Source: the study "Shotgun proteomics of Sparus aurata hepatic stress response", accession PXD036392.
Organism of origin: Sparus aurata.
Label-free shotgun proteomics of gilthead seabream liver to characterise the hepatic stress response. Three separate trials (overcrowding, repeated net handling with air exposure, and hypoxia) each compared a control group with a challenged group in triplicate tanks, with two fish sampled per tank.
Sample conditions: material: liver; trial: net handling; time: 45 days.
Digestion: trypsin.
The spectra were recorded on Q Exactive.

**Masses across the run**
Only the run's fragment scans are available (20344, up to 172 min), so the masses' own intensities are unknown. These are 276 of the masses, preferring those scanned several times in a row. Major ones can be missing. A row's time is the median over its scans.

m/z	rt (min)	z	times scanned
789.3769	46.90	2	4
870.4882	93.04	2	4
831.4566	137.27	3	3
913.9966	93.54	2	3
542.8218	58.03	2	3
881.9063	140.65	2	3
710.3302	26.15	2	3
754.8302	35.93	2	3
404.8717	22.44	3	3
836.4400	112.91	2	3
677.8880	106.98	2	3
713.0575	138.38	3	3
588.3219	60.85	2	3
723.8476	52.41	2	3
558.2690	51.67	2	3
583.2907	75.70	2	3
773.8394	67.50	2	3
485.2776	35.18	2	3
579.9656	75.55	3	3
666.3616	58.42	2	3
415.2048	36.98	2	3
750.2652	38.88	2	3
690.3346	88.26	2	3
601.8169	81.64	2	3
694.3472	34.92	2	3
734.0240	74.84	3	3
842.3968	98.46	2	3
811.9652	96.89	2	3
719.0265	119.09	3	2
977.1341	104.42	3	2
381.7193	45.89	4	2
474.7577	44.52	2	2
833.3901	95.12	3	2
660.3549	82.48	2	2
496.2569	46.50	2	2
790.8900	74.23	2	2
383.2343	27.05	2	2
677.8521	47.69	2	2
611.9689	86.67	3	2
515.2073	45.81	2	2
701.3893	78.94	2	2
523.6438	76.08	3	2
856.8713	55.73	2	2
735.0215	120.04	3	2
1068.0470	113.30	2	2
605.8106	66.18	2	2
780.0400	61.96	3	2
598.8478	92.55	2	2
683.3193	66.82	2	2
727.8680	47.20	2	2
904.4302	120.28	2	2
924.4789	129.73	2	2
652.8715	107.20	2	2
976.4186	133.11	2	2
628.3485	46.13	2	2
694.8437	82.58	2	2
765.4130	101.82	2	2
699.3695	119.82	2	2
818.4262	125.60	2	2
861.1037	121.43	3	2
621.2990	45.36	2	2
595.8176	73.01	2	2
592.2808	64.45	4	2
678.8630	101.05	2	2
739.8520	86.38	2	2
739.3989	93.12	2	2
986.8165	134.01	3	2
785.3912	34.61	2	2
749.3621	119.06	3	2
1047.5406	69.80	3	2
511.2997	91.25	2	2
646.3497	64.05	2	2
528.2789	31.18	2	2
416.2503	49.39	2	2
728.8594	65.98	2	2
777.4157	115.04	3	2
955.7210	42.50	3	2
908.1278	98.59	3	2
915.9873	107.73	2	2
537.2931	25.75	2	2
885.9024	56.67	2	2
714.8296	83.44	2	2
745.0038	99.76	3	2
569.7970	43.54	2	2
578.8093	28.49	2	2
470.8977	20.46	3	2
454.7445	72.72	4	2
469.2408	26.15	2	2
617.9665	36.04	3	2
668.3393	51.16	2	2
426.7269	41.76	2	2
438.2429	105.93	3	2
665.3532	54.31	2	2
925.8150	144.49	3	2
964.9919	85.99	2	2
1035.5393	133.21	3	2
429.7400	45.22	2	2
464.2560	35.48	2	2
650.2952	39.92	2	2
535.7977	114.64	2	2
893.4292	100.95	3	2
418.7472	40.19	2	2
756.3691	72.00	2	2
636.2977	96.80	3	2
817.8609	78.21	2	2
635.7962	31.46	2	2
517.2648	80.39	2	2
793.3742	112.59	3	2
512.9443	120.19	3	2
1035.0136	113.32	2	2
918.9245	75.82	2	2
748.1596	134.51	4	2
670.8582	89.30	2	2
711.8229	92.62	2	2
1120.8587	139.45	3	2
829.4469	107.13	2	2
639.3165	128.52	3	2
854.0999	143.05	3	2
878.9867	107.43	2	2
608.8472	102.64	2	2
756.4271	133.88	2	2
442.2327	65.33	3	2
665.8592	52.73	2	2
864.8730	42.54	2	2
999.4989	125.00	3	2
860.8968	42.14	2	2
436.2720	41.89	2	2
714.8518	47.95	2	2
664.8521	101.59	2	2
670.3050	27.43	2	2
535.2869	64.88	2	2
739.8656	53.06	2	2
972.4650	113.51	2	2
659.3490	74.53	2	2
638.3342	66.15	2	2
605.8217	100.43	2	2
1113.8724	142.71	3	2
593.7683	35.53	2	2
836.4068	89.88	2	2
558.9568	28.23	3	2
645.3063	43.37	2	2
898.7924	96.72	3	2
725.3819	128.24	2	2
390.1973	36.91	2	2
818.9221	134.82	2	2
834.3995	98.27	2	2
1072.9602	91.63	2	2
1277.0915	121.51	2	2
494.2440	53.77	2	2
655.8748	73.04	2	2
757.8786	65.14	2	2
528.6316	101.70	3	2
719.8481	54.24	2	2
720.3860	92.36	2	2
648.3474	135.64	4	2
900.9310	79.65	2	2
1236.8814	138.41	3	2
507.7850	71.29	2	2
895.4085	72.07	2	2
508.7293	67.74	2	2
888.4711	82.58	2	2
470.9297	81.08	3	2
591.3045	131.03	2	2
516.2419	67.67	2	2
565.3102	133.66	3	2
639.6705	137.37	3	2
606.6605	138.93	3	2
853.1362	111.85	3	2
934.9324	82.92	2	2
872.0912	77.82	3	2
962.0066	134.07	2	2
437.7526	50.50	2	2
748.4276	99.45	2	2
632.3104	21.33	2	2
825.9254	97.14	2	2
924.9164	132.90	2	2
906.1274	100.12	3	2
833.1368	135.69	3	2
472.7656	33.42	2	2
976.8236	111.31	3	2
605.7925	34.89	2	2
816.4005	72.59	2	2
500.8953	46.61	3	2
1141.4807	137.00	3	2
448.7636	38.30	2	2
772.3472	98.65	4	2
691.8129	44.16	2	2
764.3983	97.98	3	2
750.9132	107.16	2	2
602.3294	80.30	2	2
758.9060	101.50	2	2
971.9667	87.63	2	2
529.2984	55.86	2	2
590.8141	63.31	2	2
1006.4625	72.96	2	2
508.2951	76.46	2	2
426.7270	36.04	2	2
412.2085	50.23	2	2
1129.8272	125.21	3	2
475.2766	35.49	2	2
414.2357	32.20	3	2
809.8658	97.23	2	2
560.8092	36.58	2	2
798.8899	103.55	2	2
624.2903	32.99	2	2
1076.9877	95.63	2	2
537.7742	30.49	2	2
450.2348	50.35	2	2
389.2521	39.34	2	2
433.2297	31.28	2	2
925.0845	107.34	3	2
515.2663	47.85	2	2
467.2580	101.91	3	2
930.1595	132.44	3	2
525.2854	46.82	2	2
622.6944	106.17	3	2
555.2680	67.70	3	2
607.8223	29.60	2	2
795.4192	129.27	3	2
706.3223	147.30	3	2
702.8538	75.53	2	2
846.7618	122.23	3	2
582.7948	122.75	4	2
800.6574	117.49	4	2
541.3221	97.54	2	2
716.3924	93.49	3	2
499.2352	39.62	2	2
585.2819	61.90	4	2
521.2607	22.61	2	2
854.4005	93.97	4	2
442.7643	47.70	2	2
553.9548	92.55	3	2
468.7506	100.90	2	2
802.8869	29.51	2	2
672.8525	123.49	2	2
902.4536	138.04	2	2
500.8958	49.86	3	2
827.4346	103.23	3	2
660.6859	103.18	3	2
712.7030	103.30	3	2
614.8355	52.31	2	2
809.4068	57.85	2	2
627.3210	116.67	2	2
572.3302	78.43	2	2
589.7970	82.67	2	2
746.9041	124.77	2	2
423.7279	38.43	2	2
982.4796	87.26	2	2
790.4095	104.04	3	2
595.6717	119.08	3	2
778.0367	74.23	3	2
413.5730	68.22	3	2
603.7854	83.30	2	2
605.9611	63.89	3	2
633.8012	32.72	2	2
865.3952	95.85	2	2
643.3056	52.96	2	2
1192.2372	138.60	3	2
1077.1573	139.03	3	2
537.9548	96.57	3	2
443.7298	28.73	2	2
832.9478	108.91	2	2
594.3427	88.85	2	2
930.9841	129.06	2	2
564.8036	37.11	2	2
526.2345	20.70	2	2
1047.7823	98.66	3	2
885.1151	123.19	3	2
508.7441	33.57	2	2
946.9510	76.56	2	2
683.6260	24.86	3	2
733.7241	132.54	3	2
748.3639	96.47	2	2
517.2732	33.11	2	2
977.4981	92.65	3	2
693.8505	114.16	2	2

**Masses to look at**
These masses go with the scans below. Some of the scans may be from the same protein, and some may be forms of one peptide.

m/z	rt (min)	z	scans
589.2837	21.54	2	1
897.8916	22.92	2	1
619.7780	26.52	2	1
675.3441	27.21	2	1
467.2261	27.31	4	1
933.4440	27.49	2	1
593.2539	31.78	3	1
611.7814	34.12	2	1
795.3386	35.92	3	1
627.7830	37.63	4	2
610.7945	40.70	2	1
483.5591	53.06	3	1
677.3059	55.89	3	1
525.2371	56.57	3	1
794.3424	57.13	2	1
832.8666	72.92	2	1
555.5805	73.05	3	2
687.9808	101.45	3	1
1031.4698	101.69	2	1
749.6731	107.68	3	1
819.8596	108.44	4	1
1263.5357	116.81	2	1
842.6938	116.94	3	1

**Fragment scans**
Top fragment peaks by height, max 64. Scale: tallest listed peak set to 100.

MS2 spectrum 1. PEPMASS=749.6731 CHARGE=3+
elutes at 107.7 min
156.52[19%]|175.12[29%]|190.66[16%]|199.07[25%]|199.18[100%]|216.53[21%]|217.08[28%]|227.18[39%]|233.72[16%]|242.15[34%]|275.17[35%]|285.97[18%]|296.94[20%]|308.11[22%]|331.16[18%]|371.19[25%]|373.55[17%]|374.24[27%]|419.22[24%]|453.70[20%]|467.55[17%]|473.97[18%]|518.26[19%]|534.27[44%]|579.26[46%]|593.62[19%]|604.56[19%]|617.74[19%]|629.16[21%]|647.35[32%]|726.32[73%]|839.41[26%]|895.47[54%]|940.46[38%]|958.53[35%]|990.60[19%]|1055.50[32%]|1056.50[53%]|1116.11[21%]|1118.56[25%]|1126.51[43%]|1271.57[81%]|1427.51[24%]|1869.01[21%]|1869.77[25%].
Proposed peptide: LQEFTENC(+57.02)VDATIFC(+57.02)ANSK, 99%
Protein: Soluble scavenger receptor cysteine-rich domain-containing protein SSC5D (LOC115573554, A0A671VY82)
Peak identities:
- y4, 419.22
- y5, 579.26
- y6, 726.32
- y7, 839.41
- y8, 940.46
- y10, 1126.51
- b2, 242.15
- b3, 371.19
- b4, 518.26
- y3-NH3, 331.16

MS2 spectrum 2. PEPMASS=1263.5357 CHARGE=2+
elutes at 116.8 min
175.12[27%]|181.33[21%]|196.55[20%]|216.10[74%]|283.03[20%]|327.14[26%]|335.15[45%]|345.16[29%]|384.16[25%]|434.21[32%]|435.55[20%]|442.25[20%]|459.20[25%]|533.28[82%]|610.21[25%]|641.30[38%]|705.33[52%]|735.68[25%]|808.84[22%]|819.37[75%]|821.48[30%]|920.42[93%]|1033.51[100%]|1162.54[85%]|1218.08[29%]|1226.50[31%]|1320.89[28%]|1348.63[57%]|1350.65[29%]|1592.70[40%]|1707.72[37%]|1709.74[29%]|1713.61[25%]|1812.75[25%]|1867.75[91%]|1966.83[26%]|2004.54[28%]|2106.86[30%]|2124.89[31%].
Proposed peptide: SQWGTVC(+57.02)DDEWELTNGDVVC(+57.02)R, 99%
Protein: a variant or close relative of Soluble scavenger receptor cysteine-rich domain-containing protein SSC5D (LOC115573554, A0A671VY82)
Peak identities:
- y1, 175.12
- y2, 335.15
- y3, 434.21
- y4, 533.28
- y6, 705.33
- y7, 819.37
- y8, 920.42
- y9, 1033.51
- y10, 1162.54
- y11, 1348.63
- y13, 1592.70
- y15, 1867.75
- y16, 1966.83
- y18, 2124.89
- b2, 216.10
- b4, 459.20
- y18-H2O, 2106.86
- b3-H2O, 384.16
- b6-H2O, 641.30
- int WGT-H2O, 327.14
- int WGT, 345.16

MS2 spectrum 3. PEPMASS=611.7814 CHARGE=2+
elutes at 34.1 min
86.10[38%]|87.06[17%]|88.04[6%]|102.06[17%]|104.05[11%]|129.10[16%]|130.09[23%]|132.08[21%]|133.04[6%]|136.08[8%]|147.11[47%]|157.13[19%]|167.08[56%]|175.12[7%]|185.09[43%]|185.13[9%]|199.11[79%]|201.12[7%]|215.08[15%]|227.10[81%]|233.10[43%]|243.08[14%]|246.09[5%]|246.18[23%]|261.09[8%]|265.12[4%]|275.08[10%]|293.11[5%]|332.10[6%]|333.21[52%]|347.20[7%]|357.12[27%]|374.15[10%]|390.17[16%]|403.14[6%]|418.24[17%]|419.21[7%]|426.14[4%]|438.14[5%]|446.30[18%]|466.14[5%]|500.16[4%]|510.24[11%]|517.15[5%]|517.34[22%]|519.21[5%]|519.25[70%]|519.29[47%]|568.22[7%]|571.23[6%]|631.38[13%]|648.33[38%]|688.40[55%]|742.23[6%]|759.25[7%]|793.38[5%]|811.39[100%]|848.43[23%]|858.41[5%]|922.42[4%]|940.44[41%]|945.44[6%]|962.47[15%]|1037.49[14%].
Proposed peptide: EMNC(+57.02)GNALSVK, 99%
Protein: Soluble scavenger receptor cysteine-rich domain-containing protein SSC5D (LOC115573554, A0A671VY82)
Peak identities:
- y1, 147.11
- y2, 246.18
- y3, 333.21
- y4, 446.30
- y5, 517.34
- y6, 631.38
- y7, 688.40
- y8, 848.43
- y9, 962.47
- b2, 261.09
- y1-H2O, 129.10
- y1-NH3, 130.09
- y9-NH3, 945.44
- b2-H2O, 243.08
- b3-H2O, 357.12
- b4-H2O, 517.15
- b7-H2O, 759.25
- a1, 102.06
- a2, 233.10
- int NC(+57.02)G, 332.10
- int C(+57.02)GNA, 403.14
- imm(L/I), 86.10
- imm(N), 87.06
- imm(M), 104.05
- imm(C(cam)), 133.04
Probably mixed in: LAPEYETAATR (2+), giving y1 175.12, b2 185.13, y3 347.20, y4 418.24, y5 519.29, y6 648.33, y7 811.39, y8 940.44, y9 1037.49

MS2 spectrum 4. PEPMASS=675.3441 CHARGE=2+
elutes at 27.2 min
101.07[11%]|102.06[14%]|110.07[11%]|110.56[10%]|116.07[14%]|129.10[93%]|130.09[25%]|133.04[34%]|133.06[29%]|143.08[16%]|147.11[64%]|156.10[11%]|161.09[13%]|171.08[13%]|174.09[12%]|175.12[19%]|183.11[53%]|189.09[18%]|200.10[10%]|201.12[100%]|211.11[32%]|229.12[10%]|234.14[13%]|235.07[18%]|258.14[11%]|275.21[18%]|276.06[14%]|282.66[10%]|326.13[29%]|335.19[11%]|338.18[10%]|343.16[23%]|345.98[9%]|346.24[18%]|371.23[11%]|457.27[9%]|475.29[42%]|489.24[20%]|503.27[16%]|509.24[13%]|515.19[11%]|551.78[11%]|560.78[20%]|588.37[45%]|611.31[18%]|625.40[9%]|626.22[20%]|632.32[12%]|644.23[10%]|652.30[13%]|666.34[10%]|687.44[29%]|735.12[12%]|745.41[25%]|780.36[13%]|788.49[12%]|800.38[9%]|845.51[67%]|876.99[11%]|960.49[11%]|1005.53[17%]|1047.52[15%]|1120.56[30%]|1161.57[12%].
Proposed peptide: EVDC(+57.02)GTVLEAKK selected as M+1, 99%
Protein: Soluble scavenger receptor cysteine-rich domain-containing protein SSC5D (LOC115573554, A0A671VY82)
Peak identities:
- y1, 147.11
- y2, 275.21
- y3, 346.24
- y4, 475.29
- y5, 588.37
- y6, 687.44
- y7, 788.49
- y8, 845.51
- y9, 1005.53
- y9(2+), 503.27
- y10, 1120.56
- y10(2+), 560.78
- b2, 229.12
- y1-H2O, 129.10
- y1-NH3, 130.09
- y4-H2O, 457.27
- y10-H2O(2+), 551.78
- b2-H2O, 211.11
- b3-H2O, 326.13
- b6-H2O, 644.23
- a1, 102.06
- a2, 201.12
- int GTV, 258.14
- int DC(+57.02), 276.06
- int GTVL, 371.23
- imm(C(cam)), 133.04

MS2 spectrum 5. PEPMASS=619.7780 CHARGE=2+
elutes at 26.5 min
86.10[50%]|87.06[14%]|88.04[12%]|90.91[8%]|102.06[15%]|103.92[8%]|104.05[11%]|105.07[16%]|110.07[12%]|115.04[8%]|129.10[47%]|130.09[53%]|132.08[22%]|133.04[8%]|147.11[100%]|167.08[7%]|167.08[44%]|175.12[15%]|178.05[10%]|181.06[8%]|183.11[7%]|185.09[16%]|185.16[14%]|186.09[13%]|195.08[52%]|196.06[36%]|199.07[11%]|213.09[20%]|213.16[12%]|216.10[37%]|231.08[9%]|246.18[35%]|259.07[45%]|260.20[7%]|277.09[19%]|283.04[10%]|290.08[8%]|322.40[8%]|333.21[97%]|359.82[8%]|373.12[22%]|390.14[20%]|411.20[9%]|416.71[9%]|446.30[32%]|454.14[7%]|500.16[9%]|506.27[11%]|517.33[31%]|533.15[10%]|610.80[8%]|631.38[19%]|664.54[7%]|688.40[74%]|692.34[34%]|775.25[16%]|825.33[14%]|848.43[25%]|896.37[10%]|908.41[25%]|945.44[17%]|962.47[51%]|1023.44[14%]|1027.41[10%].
Compared with scan 3, this peptide measures about 15.99 Da heavier. Shared peaks include scan 3's y2, y3, y4, y5, y6, y7, y8 and y9. Moved by the same mass: scan 3's b2 to 277.09.
Proposed peptide: EM(+15.99)NC(+57.02)GNALSVK, 99%
Protein: Soluble scavenger receptor cysteine-rich domain-containing protein SSC5D (LOC115573554, A0A671VY82)
Peak identities:
- y1, 147.11
- y2, 246.18
- y3, 333.21
- y4, 446.30
- y5, 517.33
- y6, 631.38
- y7, 688.40
- y8, 848.43
- y9, 962.47
- b2, 277.09
- y1-H2O, 129.10
- y1-NH3, 130.09
- y9-NH3, 945.44
- b2-CH4SO, 213.09
- b2-H2O, 259.07
- b3-H2O, 373.12
- b4-H2O, 533.15
- b7-H2O, 775.25
- a1, 102.06
- int NA, 186.09
- imm(L/I), 86.10
- imm(N), 87.06
- imm(M), 104.05
- imm(C(cam)), 133.04

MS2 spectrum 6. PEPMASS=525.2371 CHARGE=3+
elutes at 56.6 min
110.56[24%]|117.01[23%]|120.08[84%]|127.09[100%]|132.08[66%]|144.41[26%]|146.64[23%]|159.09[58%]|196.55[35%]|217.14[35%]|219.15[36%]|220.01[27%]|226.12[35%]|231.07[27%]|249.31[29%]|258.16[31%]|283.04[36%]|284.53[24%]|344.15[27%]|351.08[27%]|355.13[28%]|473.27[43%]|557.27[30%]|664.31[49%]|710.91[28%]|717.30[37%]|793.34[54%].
Proposed peptide: VWLDDVEC(+57.02)SGHEK, 60%
Protein: Soluble scavenger receptor cysteine-rich domain-containing protein SSC5D (LOC115573554, A0A671VY82), if the peptide is right
Peak identities:
- y5, 557.27
- y6, 717.30
- a2, 258.16
- imm(W), 159.09

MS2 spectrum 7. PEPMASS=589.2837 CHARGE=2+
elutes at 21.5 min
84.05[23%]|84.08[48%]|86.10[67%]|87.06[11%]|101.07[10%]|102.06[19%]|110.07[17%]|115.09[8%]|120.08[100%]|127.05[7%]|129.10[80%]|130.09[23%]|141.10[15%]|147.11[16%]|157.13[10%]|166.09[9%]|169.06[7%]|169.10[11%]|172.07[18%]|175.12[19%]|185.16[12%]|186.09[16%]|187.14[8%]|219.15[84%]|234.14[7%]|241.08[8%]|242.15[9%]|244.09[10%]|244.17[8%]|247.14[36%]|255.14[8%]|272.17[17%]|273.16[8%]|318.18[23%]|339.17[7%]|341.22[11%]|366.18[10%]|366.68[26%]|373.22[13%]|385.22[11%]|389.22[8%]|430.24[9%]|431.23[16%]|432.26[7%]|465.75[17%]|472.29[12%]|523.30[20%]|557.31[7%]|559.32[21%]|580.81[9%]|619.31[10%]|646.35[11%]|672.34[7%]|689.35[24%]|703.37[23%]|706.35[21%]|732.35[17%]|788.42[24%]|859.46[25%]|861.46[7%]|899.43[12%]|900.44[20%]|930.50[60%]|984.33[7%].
Proposed peptide: no peptide assigned

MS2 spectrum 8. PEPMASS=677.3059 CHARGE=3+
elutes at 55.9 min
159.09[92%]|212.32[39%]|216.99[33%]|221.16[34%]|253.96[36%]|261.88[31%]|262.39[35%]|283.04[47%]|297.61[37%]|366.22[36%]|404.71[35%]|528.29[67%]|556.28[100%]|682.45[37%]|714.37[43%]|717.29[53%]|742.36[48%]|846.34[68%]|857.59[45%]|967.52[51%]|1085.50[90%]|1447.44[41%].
Proposed peptide: GRDQVWLDDVEC(+57.02)SGHEK, 90%
Protein: Soluble scavenger receptor cysteine-rich domain-containing protein SSC5D (LOC115573554, A0A671VY82)
Peak identities:
- y6, 717.29
- y7, 846.34
- b5, 556.28
- b6, 742.36
- b9, 1085.50
- a5, 528.29
- a6, 714.37
- imm(W), 159.09

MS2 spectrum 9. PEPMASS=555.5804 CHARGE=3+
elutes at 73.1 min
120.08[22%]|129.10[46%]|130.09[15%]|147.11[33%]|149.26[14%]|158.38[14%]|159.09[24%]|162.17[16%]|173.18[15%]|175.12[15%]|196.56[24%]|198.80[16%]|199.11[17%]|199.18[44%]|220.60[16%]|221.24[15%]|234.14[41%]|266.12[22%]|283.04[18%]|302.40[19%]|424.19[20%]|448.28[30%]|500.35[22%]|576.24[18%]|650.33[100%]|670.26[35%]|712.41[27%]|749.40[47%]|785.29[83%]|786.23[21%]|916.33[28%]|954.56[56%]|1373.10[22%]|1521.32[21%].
Proposed peptide: HQSAMDDMVSDITSK, 99%
Protein: Receptor expression-enhancing protein (zgc:101744, A0A671VCX6)
Peak identities:
- y1, 147.11
- y2, 234.14
- y4, 448.28
- y6, 650.33
- y7, 749.40
- b2, 266.12
- b4, 424.19
- b6, 670.26
- b7, 785.29
- b8, 916.33
- y1-H2O, 129.10
- y1-NH3, 130.09

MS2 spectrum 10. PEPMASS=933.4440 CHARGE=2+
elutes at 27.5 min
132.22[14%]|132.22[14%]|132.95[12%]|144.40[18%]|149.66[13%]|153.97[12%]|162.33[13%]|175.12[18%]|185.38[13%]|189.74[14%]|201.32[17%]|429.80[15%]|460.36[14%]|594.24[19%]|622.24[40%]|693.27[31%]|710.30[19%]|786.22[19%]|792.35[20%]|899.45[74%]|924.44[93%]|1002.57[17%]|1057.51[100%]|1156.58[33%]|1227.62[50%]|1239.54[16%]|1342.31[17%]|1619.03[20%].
Proposed peptide: QVGC(+57.02)GHAVSAPTNAHFGR, 90%
Protein: a variant or close relative of Soluble scavenger receptor cysteine-rich domain-containing protein SSC5D (LOC115573554, A0A671VY82)
Peak identities:
- y1, 175.12
- y8, 899.45
- y10, 1057.51
- y11, 1156.58
- y12, 1227.62
- b7, 710.30
- b6-NH3, 622.24
- b7-NH3, 693.27
- b8-NH3, 792.35
- p-H2O(2+), 924.44

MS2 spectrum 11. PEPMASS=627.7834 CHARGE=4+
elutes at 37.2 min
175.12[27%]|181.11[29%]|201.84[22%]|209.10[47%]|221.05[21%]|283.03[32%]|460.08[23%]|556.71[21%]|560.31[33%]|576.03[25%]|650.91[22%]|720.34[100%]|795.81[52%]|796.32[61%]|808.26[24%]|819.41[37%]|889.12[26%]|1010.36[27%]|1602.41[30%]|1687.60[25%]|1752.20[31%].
Proposed peptide: HAALGENNC(+57.02)GHGEDAGVVC(+57.02)SANIR, 90%
Protein: Soluble scavenger receptor cysteine-rich domain-containing protein SSC5D (LOC115573554, A0A671VY82)
Peak identities:
- y1, 175.12
- y5, 560.31
- y6, 720.34
- y7, 819.41
- b2, 209.10
- b16(2+), 795.81
- a2, 181.11
- b16(2+) isotope, 796.32

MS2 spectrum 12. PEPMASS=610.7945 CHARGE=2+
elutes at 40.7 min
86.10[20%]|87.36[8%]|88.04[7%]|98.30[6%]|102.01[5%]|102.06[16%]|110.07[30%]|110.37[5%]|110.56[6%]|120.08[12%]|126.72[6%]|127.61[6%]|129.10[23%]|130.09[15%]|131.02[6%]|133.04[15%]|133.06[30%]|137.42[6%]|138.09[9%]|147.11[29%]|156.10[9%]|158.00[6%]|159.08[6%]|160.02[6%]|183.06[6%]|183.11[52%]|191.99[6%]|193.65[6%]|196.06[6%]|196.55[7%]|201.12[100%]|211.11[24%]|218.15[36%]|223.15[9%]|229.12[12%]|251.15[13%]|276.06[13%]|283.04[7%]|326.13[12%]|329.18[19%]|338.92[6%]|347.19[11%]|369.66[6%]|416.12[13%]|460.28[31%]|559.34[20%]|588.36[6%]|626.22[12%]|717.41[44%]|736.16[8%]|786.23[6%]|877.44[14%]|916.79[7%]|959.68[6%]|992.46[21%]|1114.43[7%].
Proposed peptide: EVDC(+57.02)GTVLEAK, 99%
Protein: Soluble scavenger receptor cysteine-rich domain-containing protein SSC5D (LOC115573554, A0A671VY82)
Peak identities:
- y1, 147.11
- y2, 218.15
- y3, 347.19
- y4, 460.28
- y5, 559.34
- y7, 717.41
- y8, 877.44
- y9, 992.46
- b2, 229.12
- y1-H2O, 129.10
- y1-NH3, 130.09
- y3-H2O, 329.18
- b2-H2O, 211.11
- b3-H2O, 326.13
- a1, 102.06
- a2, 201.12
- int GT, 159.08
- int DC(+57.02), 276.06
- imm(L/I), 86.10
- imm(D), 88.04
- imm(C(cam)), 133.04

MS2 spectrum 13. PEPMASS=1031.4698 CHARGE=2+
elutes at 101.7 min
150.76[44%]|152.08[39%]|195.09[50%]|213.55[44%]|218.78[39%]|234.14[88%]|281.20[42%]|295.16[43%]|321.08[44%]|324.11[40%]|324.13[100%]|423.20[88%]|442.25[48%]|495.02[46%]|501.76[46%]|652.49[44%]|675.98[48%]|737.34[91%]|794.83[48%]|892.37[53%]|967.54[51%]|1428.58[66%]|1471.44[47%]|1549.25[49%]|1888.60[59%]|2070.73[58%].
Proposed peptide: HGEVWQTVC(+57.02)DTDWTLSK, 90%
Protein: a variant or close relative of Soluble scavenger receptor cysteine-rich domain-containing protein SSC5D (LOC115573554, A0A671VY82)
Peak identities:
- y2, 234.14
- b2, 195.09
- b3, 324.13
- b4, 423.20
- b6, 737.34
- b12, 1428.58

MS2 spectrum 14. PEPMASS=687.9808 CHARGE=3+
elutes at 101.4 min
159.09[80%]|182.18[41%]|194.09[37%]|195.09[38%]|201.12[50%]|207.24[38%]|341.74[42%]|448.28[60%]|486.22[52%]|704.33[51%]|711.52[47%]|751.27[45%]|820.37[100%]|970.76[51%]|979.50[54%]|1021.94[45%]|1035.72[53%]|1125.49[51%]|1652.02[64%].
Proposed peptide: HGEVWQTVC(+57.02)DTDWTLSK, 90%
Protein: a variant or close relative of Soluble scavenger receptor cysteine-rich domain-containing protein SSC5D (LOC115573554, A0A671VY82)
Peak identities:
- y4, 448.28
- y9, 1125.49
- y13(2+), 820.37
- b2, 195.09
- imm(W), 159.09

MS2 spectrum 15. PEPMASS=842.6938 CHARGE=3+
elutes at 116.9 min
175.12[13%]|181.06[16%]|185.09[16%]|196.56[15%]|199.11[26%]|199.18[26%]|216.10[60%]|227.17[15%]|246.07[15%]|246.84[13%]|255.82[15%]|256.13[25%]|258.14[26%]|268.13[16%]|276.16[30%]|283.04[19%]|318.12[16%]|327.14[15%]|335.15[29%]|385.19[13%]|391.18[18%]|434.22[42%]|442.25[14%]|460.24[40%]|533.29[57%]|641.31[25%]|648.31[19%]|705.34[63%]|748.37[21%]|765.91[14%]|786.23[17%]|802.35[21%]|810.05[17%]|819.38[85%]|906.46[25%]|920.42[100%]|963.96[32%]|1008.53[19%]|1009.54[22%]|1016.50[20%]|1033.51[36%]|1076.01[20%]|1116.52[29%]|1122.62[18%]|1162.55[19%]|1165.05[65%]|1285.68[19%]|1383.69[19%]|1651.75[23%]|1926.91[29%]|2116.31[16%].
Same neutral mass as scan 2, at another charge and at about the same time. The peaks in common include scan 2's y2, y3, y4, y6, y7, y8, y9 and y10.
Proposed peptide: SQWGTVC(+57.02)DDEWELTNGDVVC(+57.02)R, 99%
Protein: a variant or close relative of Soluble scavenger receptor cysteine-rich domain-containing protein SSC5D (LOC115573554, A0A671VY82)
Peak identities:
- y1, 175.12
- y2, 335.15
- y3, 434.22
- y4, 533.29
- y5, 648.31
- y6, 705.34
- y7, 819.38
- y8, 920.42
- y9, 1033.51
- y10, 1162.55
- b2, 216.10
- y2-NH3, 318.12
- y7-NH3, 802.35
- b6-H2O, 641.31
- int GTV, 258.14

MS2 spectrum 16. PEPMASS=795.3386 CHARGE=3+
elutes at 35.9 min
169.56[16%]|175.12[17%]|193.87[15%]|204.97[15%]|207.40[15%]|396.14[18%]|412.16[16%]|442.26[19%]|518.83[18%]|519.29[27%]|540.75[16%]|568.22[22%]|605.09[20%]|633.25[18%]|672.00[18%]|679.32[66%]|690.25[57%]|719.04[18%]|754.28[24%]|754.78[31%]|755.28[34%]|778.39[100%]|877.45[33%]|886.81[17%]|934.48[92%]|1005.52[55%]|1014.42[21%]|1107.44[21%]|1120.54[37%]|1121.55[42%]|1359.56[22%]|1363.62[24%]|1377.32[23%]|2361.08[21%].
Proposed peptide: GLGEHDC(+57.02)DHNEDAGVVC(+57.02)SASVR, 99%
Protein: Soluble scavenger receptor cysteine-rich domain-containing protein SSC5D (LOC115573554, A0A671VY82)
Peak identities:
- y1, 175.12
- y5, 519.29
- y6, 679.32
- y7, 778.39
- y8, 877.45
- y9, 934.48
- y10, 1005.52
- y11, 1120.54
- y13, 1363.62
- y18(2+), 1014.42
- y20(2+), 1107.44
- b10(2+), 568.22
- b12(2+), 690.25
- b14(2+), 754.28
- b14(2+) isotope, 754.78
- b14(2+) 2nd isotope, 755.28
- y11 isotope, 1121.55

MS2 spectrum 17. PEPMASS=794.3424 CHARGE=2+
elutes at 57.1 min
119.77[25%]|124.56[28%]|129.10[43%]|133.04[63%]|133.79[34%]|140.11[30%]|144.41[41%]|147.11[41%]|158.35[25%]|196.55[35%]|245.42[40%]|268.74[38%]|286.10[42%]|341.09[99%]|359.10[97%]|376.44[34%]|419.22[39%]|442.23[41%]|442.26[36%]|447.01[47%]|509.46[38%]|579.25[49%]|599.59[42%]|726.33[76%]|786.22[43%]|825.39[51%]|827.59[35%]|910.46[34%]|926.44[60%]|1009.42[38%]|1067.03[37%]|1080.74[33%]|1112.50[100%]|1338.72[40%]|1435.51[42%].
Proposed peptide: ESC(+57.02)VDATVFC(+57.02)ANSK, 99%
Protein: a variant or close relative of Soluble scavenger receptor cysteine-rich domain-containing protein SSC5D (LOC115573554, A0A671VY82)
Peak identities:
- y1, 147.11
- y4, 419.22
- y5, 579.25
- y6, 726.33
- y7, 825.39
- y8, 926.44
- y10, 1112.50
- b9, 1009.42
- y1-H2O, 129.10
- b3-H2O, 359.10
- imm(C(cam)), 133.04

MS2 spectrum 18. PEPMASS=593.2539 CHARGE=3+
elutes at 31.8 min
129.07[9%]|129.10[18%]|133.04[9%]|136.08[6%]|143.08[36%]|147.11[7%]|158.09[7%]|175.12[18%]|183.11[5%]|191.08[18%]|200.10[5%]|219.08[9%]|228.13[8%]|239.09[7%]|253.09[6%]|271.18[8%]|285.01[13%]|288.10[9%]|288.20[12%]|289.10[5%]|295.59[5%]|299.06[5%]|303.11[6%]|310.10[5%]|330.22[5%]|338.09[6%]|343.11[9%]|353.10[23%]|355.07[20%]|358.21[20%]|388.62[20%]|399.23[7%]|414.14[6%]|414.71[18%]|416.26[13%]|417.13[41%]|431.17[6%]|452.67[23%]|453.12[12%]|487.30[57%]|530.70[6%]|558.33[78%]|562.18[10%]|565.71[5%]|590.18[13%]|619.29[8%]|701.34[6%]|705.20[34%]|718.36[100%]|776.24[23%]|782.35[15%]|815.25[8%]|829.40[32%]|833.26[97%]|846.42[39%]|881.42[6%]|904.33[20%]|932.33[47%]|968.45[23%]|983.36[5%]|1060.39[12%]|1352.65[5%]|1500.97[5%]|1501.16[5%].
Proposed peptide: C(+39.99)GHDHDAGVQC(+57.02)AAQIR, 70%
Protein: Soluble scavenger receptor cysteine-rich domain-containing protein SSC5D (LOC115573554, A0A671VY82), if the peptide is right
Peak identities:
- y1, 175.12
- y2, 288.20
- y3, 416.26
- y4, 487.30
- y5, 558.33
- y6, 718.36
- y7, 846.42
- b3, 338.09
- b4, 453.12
- b5, 590.18
- b5(2+), 295.59
- b6, 705.20
- b6(2+), 353.10
- b7, 776.24
- b7(2+), 388.62
- b8, 833.26
- b8(2+), 417.13
- b9, 932.33
- b10, 1060.39
- b10(2+), 530.70
- y1-NH3, 158.09
- y2-NH3, 271.18
- y3-NH3, 399.23
- y6-NH3, 701.34
- y7-NH3, 829.40
- b8-H2O, 815.25
- a3, 310.10
- a5, 562.18
- a9, 904.33
- int AG, 129.07
- int AA, 143.08
- int AQ, 200.10
- int VQ, 228.13
- int HD, 253.09
- int QC(+57.02), 289.10
- int C(+57.02)AA, 303.11
- int QC(+57.02)AA, 431.17
- imm(C(cam)), 133.04

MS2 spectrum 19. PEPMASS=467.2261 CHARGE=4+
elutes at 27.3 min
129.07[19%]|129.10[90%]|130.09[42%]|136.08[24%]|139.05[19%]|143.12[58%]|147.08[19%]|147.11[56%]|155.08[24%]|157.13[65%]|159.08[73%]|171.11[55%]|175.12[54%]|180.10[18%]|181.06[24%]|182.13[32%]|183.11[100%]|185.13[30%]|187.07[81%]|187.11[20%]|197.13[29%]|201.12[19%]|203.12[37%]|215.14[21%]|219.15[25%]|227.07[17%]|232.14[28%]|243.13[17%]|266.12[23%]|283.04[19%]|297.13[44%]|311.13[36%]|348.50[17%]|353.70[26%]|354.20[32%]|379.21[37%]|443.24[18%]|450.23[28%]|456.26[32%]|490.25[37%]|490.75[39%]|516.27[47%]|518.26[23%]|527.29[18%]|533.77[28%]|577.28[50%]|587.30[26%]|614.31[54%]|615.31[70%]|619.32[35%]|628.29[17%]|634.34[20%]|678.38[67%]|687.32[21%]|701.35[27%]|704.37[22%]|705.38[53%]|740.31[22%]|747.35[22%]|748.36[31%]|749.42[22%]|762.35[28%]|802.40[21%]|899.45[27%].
Proposed peptide: QVGC(+57.02)GHAVSAPTNAHFGR, 99%
Protein: a variant or close relative of Soluble scavenger receptor cysteine-rich domain-containing protein SSC5D (LOC115573554, A0A671VY82)
Peak identities:
- y1, 175.12
- y2, 232.14
- y3, 379.21
- y4, 516.27
- y5, 587.30
- y6, 701.35
- y7, 802.40
- y8, 899.45
- y8(2+), 450.23
- y12(2+), 614.31
- b6-H2O(2+), 311.13

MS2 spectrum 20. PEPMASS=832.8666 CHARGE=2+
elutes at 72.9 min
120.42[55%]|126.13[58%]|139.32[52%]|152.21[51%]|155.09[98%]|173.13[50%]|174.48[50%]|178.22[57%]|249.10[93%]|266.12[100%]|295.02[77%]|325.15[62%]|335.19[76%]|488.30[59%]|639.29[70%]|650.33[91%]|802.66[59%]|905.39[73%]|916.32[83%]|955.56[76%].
Same neutral mass as scan 9, at another charge and at about the same time. Recurring here: that scan's b2, b8 and y6.
Proposed peptide: HQSAMDDMVSDITSK, 90%
Protein: Receptor expression-enhancing protein (zgc:101744, A0A671VCX6)
Peak identities:
- y3, 335.19
- y6, 650.33
- b2, 266.12
- b8, 916.32
- b2-NH3, 249.10

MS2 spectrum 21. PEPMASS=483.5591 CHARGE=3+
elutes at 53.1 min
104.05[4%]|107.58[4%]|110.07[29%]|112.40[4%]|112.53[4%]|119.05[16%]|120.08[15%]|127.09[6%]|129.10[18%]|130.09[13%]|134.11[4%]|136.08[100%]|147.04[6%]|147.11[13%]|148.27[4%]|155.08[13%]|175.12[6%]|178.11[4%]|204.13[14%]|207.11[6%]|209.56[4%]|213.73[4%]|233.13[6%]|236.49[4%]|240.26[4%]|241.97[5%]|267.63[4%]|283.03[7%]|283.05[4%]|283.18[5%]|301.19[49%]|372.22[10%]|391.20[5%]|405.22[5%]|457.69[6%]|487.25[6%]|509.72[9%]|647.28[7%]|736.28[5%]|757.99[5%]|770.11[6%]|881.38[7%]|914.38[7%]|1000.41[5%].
Proposed peptide: YPGLHSFC(+57.02)DAPGK, 99%
Protein: Paraoxonase (LOC115567495, A0A671TVX3)
Peak identities:
- y1, 147.11
- y2, 204.13
- y3, 301.19
- y4, 372.22
- y5, 487.25
- y6, 647.28
- y8, 881.38
- y9(2+), 509.72
- y1-H2O, 129.10
- y1-NH3, 130.09
- y3-H2O, 283.18
- a2, 233.13
- int PG-CO, 127.09
- int PG, 155.08
- int PGLH, 405.22
- imm(H), 110.07
- imm(F), 120.08
- imm(Y), 136.08

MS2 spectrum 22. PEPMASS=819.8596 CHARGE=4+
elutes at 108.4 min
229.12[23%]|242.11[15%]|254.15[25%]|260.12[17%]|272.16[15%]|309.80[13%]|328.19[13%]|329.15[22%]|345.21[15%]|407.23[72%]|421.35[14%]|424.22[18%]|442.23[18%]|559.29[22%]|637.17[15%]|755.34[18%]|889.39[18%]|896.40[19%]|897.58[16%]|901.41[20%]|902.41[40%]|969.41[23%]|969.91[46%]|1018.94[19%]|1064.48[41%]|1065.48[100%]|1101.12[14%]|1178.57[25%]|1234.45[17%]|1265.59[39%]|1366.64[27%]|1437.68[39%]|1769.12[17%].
Proposed peptide: VEVMHDGQWGTVC(+57.02)DDEWDLRDAEVVC(+57.02)R, 90%
Protein: Soluble scavenger receptor cysteine-rich domain-containing protein SSC5D (LOC115573554, A0A671VY82)
Peak identities:
- y9(2+), 559.29
- y14(2+), 889.39
- y15(2+), 969.41
- y16(2+), 1018.94
- b2, 229.12
- b3, 328.19
- b8, 896.40
- y15(2+) isotope, 969.91

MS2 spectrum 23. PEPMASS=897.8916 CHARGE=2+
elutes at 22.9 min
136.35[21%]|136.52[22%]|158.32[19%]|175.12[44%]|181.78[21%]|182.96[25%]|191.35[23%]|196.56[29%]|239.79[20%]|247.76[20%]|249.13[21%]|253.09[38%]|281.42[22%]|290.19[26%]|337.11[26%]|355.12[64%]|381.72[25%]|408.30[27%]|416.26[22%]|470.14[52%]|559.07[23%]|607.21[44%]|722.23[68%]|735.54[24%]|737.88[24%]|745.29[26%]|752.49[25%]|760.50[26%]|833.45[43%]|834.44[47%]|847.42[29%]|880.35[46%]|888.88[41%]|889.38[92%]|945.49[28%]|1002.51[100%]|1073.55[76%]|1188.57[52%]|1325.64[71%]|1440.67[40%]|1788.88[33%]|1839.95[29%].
Proposed peptide: C(+57.02)GHDHDAGVQC(+57.02)AAQIR, 99%
Protein: Soluble scavenger receptor cysteine-rich domain-containing protein SSC5D (LOC115573554, A0A671VY82)
Peak identities:
- y1, 175.12
- y3, 416.26
- y8, 945.49
- y9, 1002.51
- y10, 1073.55
- y11, 1188.57
- y12, 1325.64
- y13, 1440.67
- b3, 355.12
- b4, 470.14
- b5, 607.21
- b6, 722.23
- b3-H2O, 337.11
- b14-H2O(2+), 745.29
- p-H2O(2+), 888.88
- p-NH3(2+), 889.38
- int HD, 253.09

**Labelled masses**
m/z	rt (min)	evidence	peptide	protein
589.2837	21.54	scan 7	unlabelled	-
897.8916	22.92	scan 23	C(+57.02)GHDHDAGVQC(+57.02)AAQIR	Soluble scavenger receptor cysteine-rich domain-containing protein SSC5D (A0A671VY82)
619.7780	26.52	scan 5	EM(+15.99)NC(+57.02)GNALSVK	Soluble scavenger receptor cysteine-rich domain-containing protein SSC5D (A0A671VY82)
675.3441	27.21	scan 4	EVDC(+57.02)GTVLEAKK selected as M+1	Soluble scavenger receptor cysteine-rich domain-containing protein SSC5D (A0A671VY82)
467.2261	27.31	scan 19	QVGC(+57.02)GHAVSAPTNAHFGR	a variant or close relative of Soluble scavenger receptor cysteine-rich domain-containing protein SSC5D (A0A671VY82)
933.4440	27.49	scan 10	QVGC(+57.02)GHAVSAPTNAHFGR	a variant or close relative of Soluble scavenger receptor cysteine-rich domain-containing protein SSC5D (A0A671VY82)
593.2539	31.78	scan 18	C(+39.99)GHDHDAGVQC(+57.02)AAQIR (uncertain)	Soluble scavenger receptor cysteine-rich domain-containing protein SSC5D (A0A671VY82), if the peptide is right
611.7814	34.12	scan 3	EMNC(+57.02)GNALSVK	Soluble scavenger receptor cysteine-rich domain-containing protein SSC5D (A0A671VY82)
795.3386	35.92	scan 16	GLGEHDC(+57.02)DHNEDAGVVC(+57.02)SASVR	Soluble scavenger receptor cysteine-rich domain-containing protein SSC5D (A0A671VY82)
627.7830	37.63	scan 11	HAALGENNC(+57.02)GHGEDAGVVC(+57.02)SANIR	Soluble scavenger receptor cysteine-rich domain-containing protein SSC5D (A0A671VY82)
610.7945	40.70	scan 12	EVDC(+57.02)GTVLEAK	Soluble scavenger receptor cysteine-rich domain-containing protein SSC5D (A0A671VY82)
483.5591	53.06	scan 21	YPGLHSFC(+57.02)DAPGK	Paraoxonase (A0A671TVX3)
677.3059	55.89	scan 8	GRDQVWLDDVEC(+57.02)SGHEK	Soluble scavenger receptor cysteine-rich domain-containing protein SSC5D (A0A671VY82)
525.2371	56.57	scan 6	VWLDDVEC(+57.02)SGHEK (uncertain)	Soluble scavenger receptor cysteine-rich domain-containing protein SSC5D (A0A671VY82), if the peptide is right
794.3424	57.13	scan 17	ESC(+57.02)VDATVFC(+57.02)ANSK	a variant or close relative of Soluble scavenger receptor cysteine-rich domain-containing protein SSC5D (A0A671VY82)
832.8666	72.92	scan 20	HQSAMDDMVSDITSK	Receptor expression-enhancing protein (A0A671VCX6)
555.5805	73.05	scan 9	HQSAMDDMVSDITSK	Receptor expression-enhancing protein (A0A671VCX6)
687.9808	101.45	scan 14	HGEVWQTVC(+57.02)DTDWTLSK	a variant or close relative of Soluble scavenger receptor cysteine-rich domain-containing protein SSC5D (A0A671VY82)
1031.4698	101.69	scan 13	HGEVWQTVC(+57.02)DTDWTLSK	a variant or close relative of Soluble scavenger receptor cysteine-rich domain-containing protein SSC5D (A0A671VY82)
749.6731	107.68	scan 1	LQEFTENC(+57.02)VDATIFC(+57.02)ANSK	Soluble scavenger receptor cysteine-rich domain-containing protein SSC5D (A0A671VY82)
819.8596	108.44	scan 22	VEVMHDGQWGTVC(+57.02)DDEWDLRDAEVVC(+57.02)R	Soluble scavenger receptor cysteine-rich domain-containing protein SSC5D (A0A671VY82)
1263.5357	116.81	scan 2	SQWGTVC(+57.02)DDEWELTNGDVVC(+57.02)R	a variant or close relative of Soluble scavenger receptor cysteine-rich domain-containing protein SSC5D (A0A671VY82)
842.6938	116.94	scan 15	SQWGTVC(+57.02)DDEWELTNGDVVC(+57.02)R	a variant or close relative of Soluble scavenger receptor cysteine-rich domain-containing protein SSC5D (A0A671VY82)

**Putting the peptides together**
- Scans 1, 2, 3, 4, 5, 8, 10, 11, 12, 13, 14, 15, 16, 17, 19, 22 and 23: 13 peptides of Soluble scavenger receptor cysteine-rich domain-containing protein SSC5D (LOC115573554, A0A671VY82) or of its close relatives. Scans 6 and 18 may belong here too.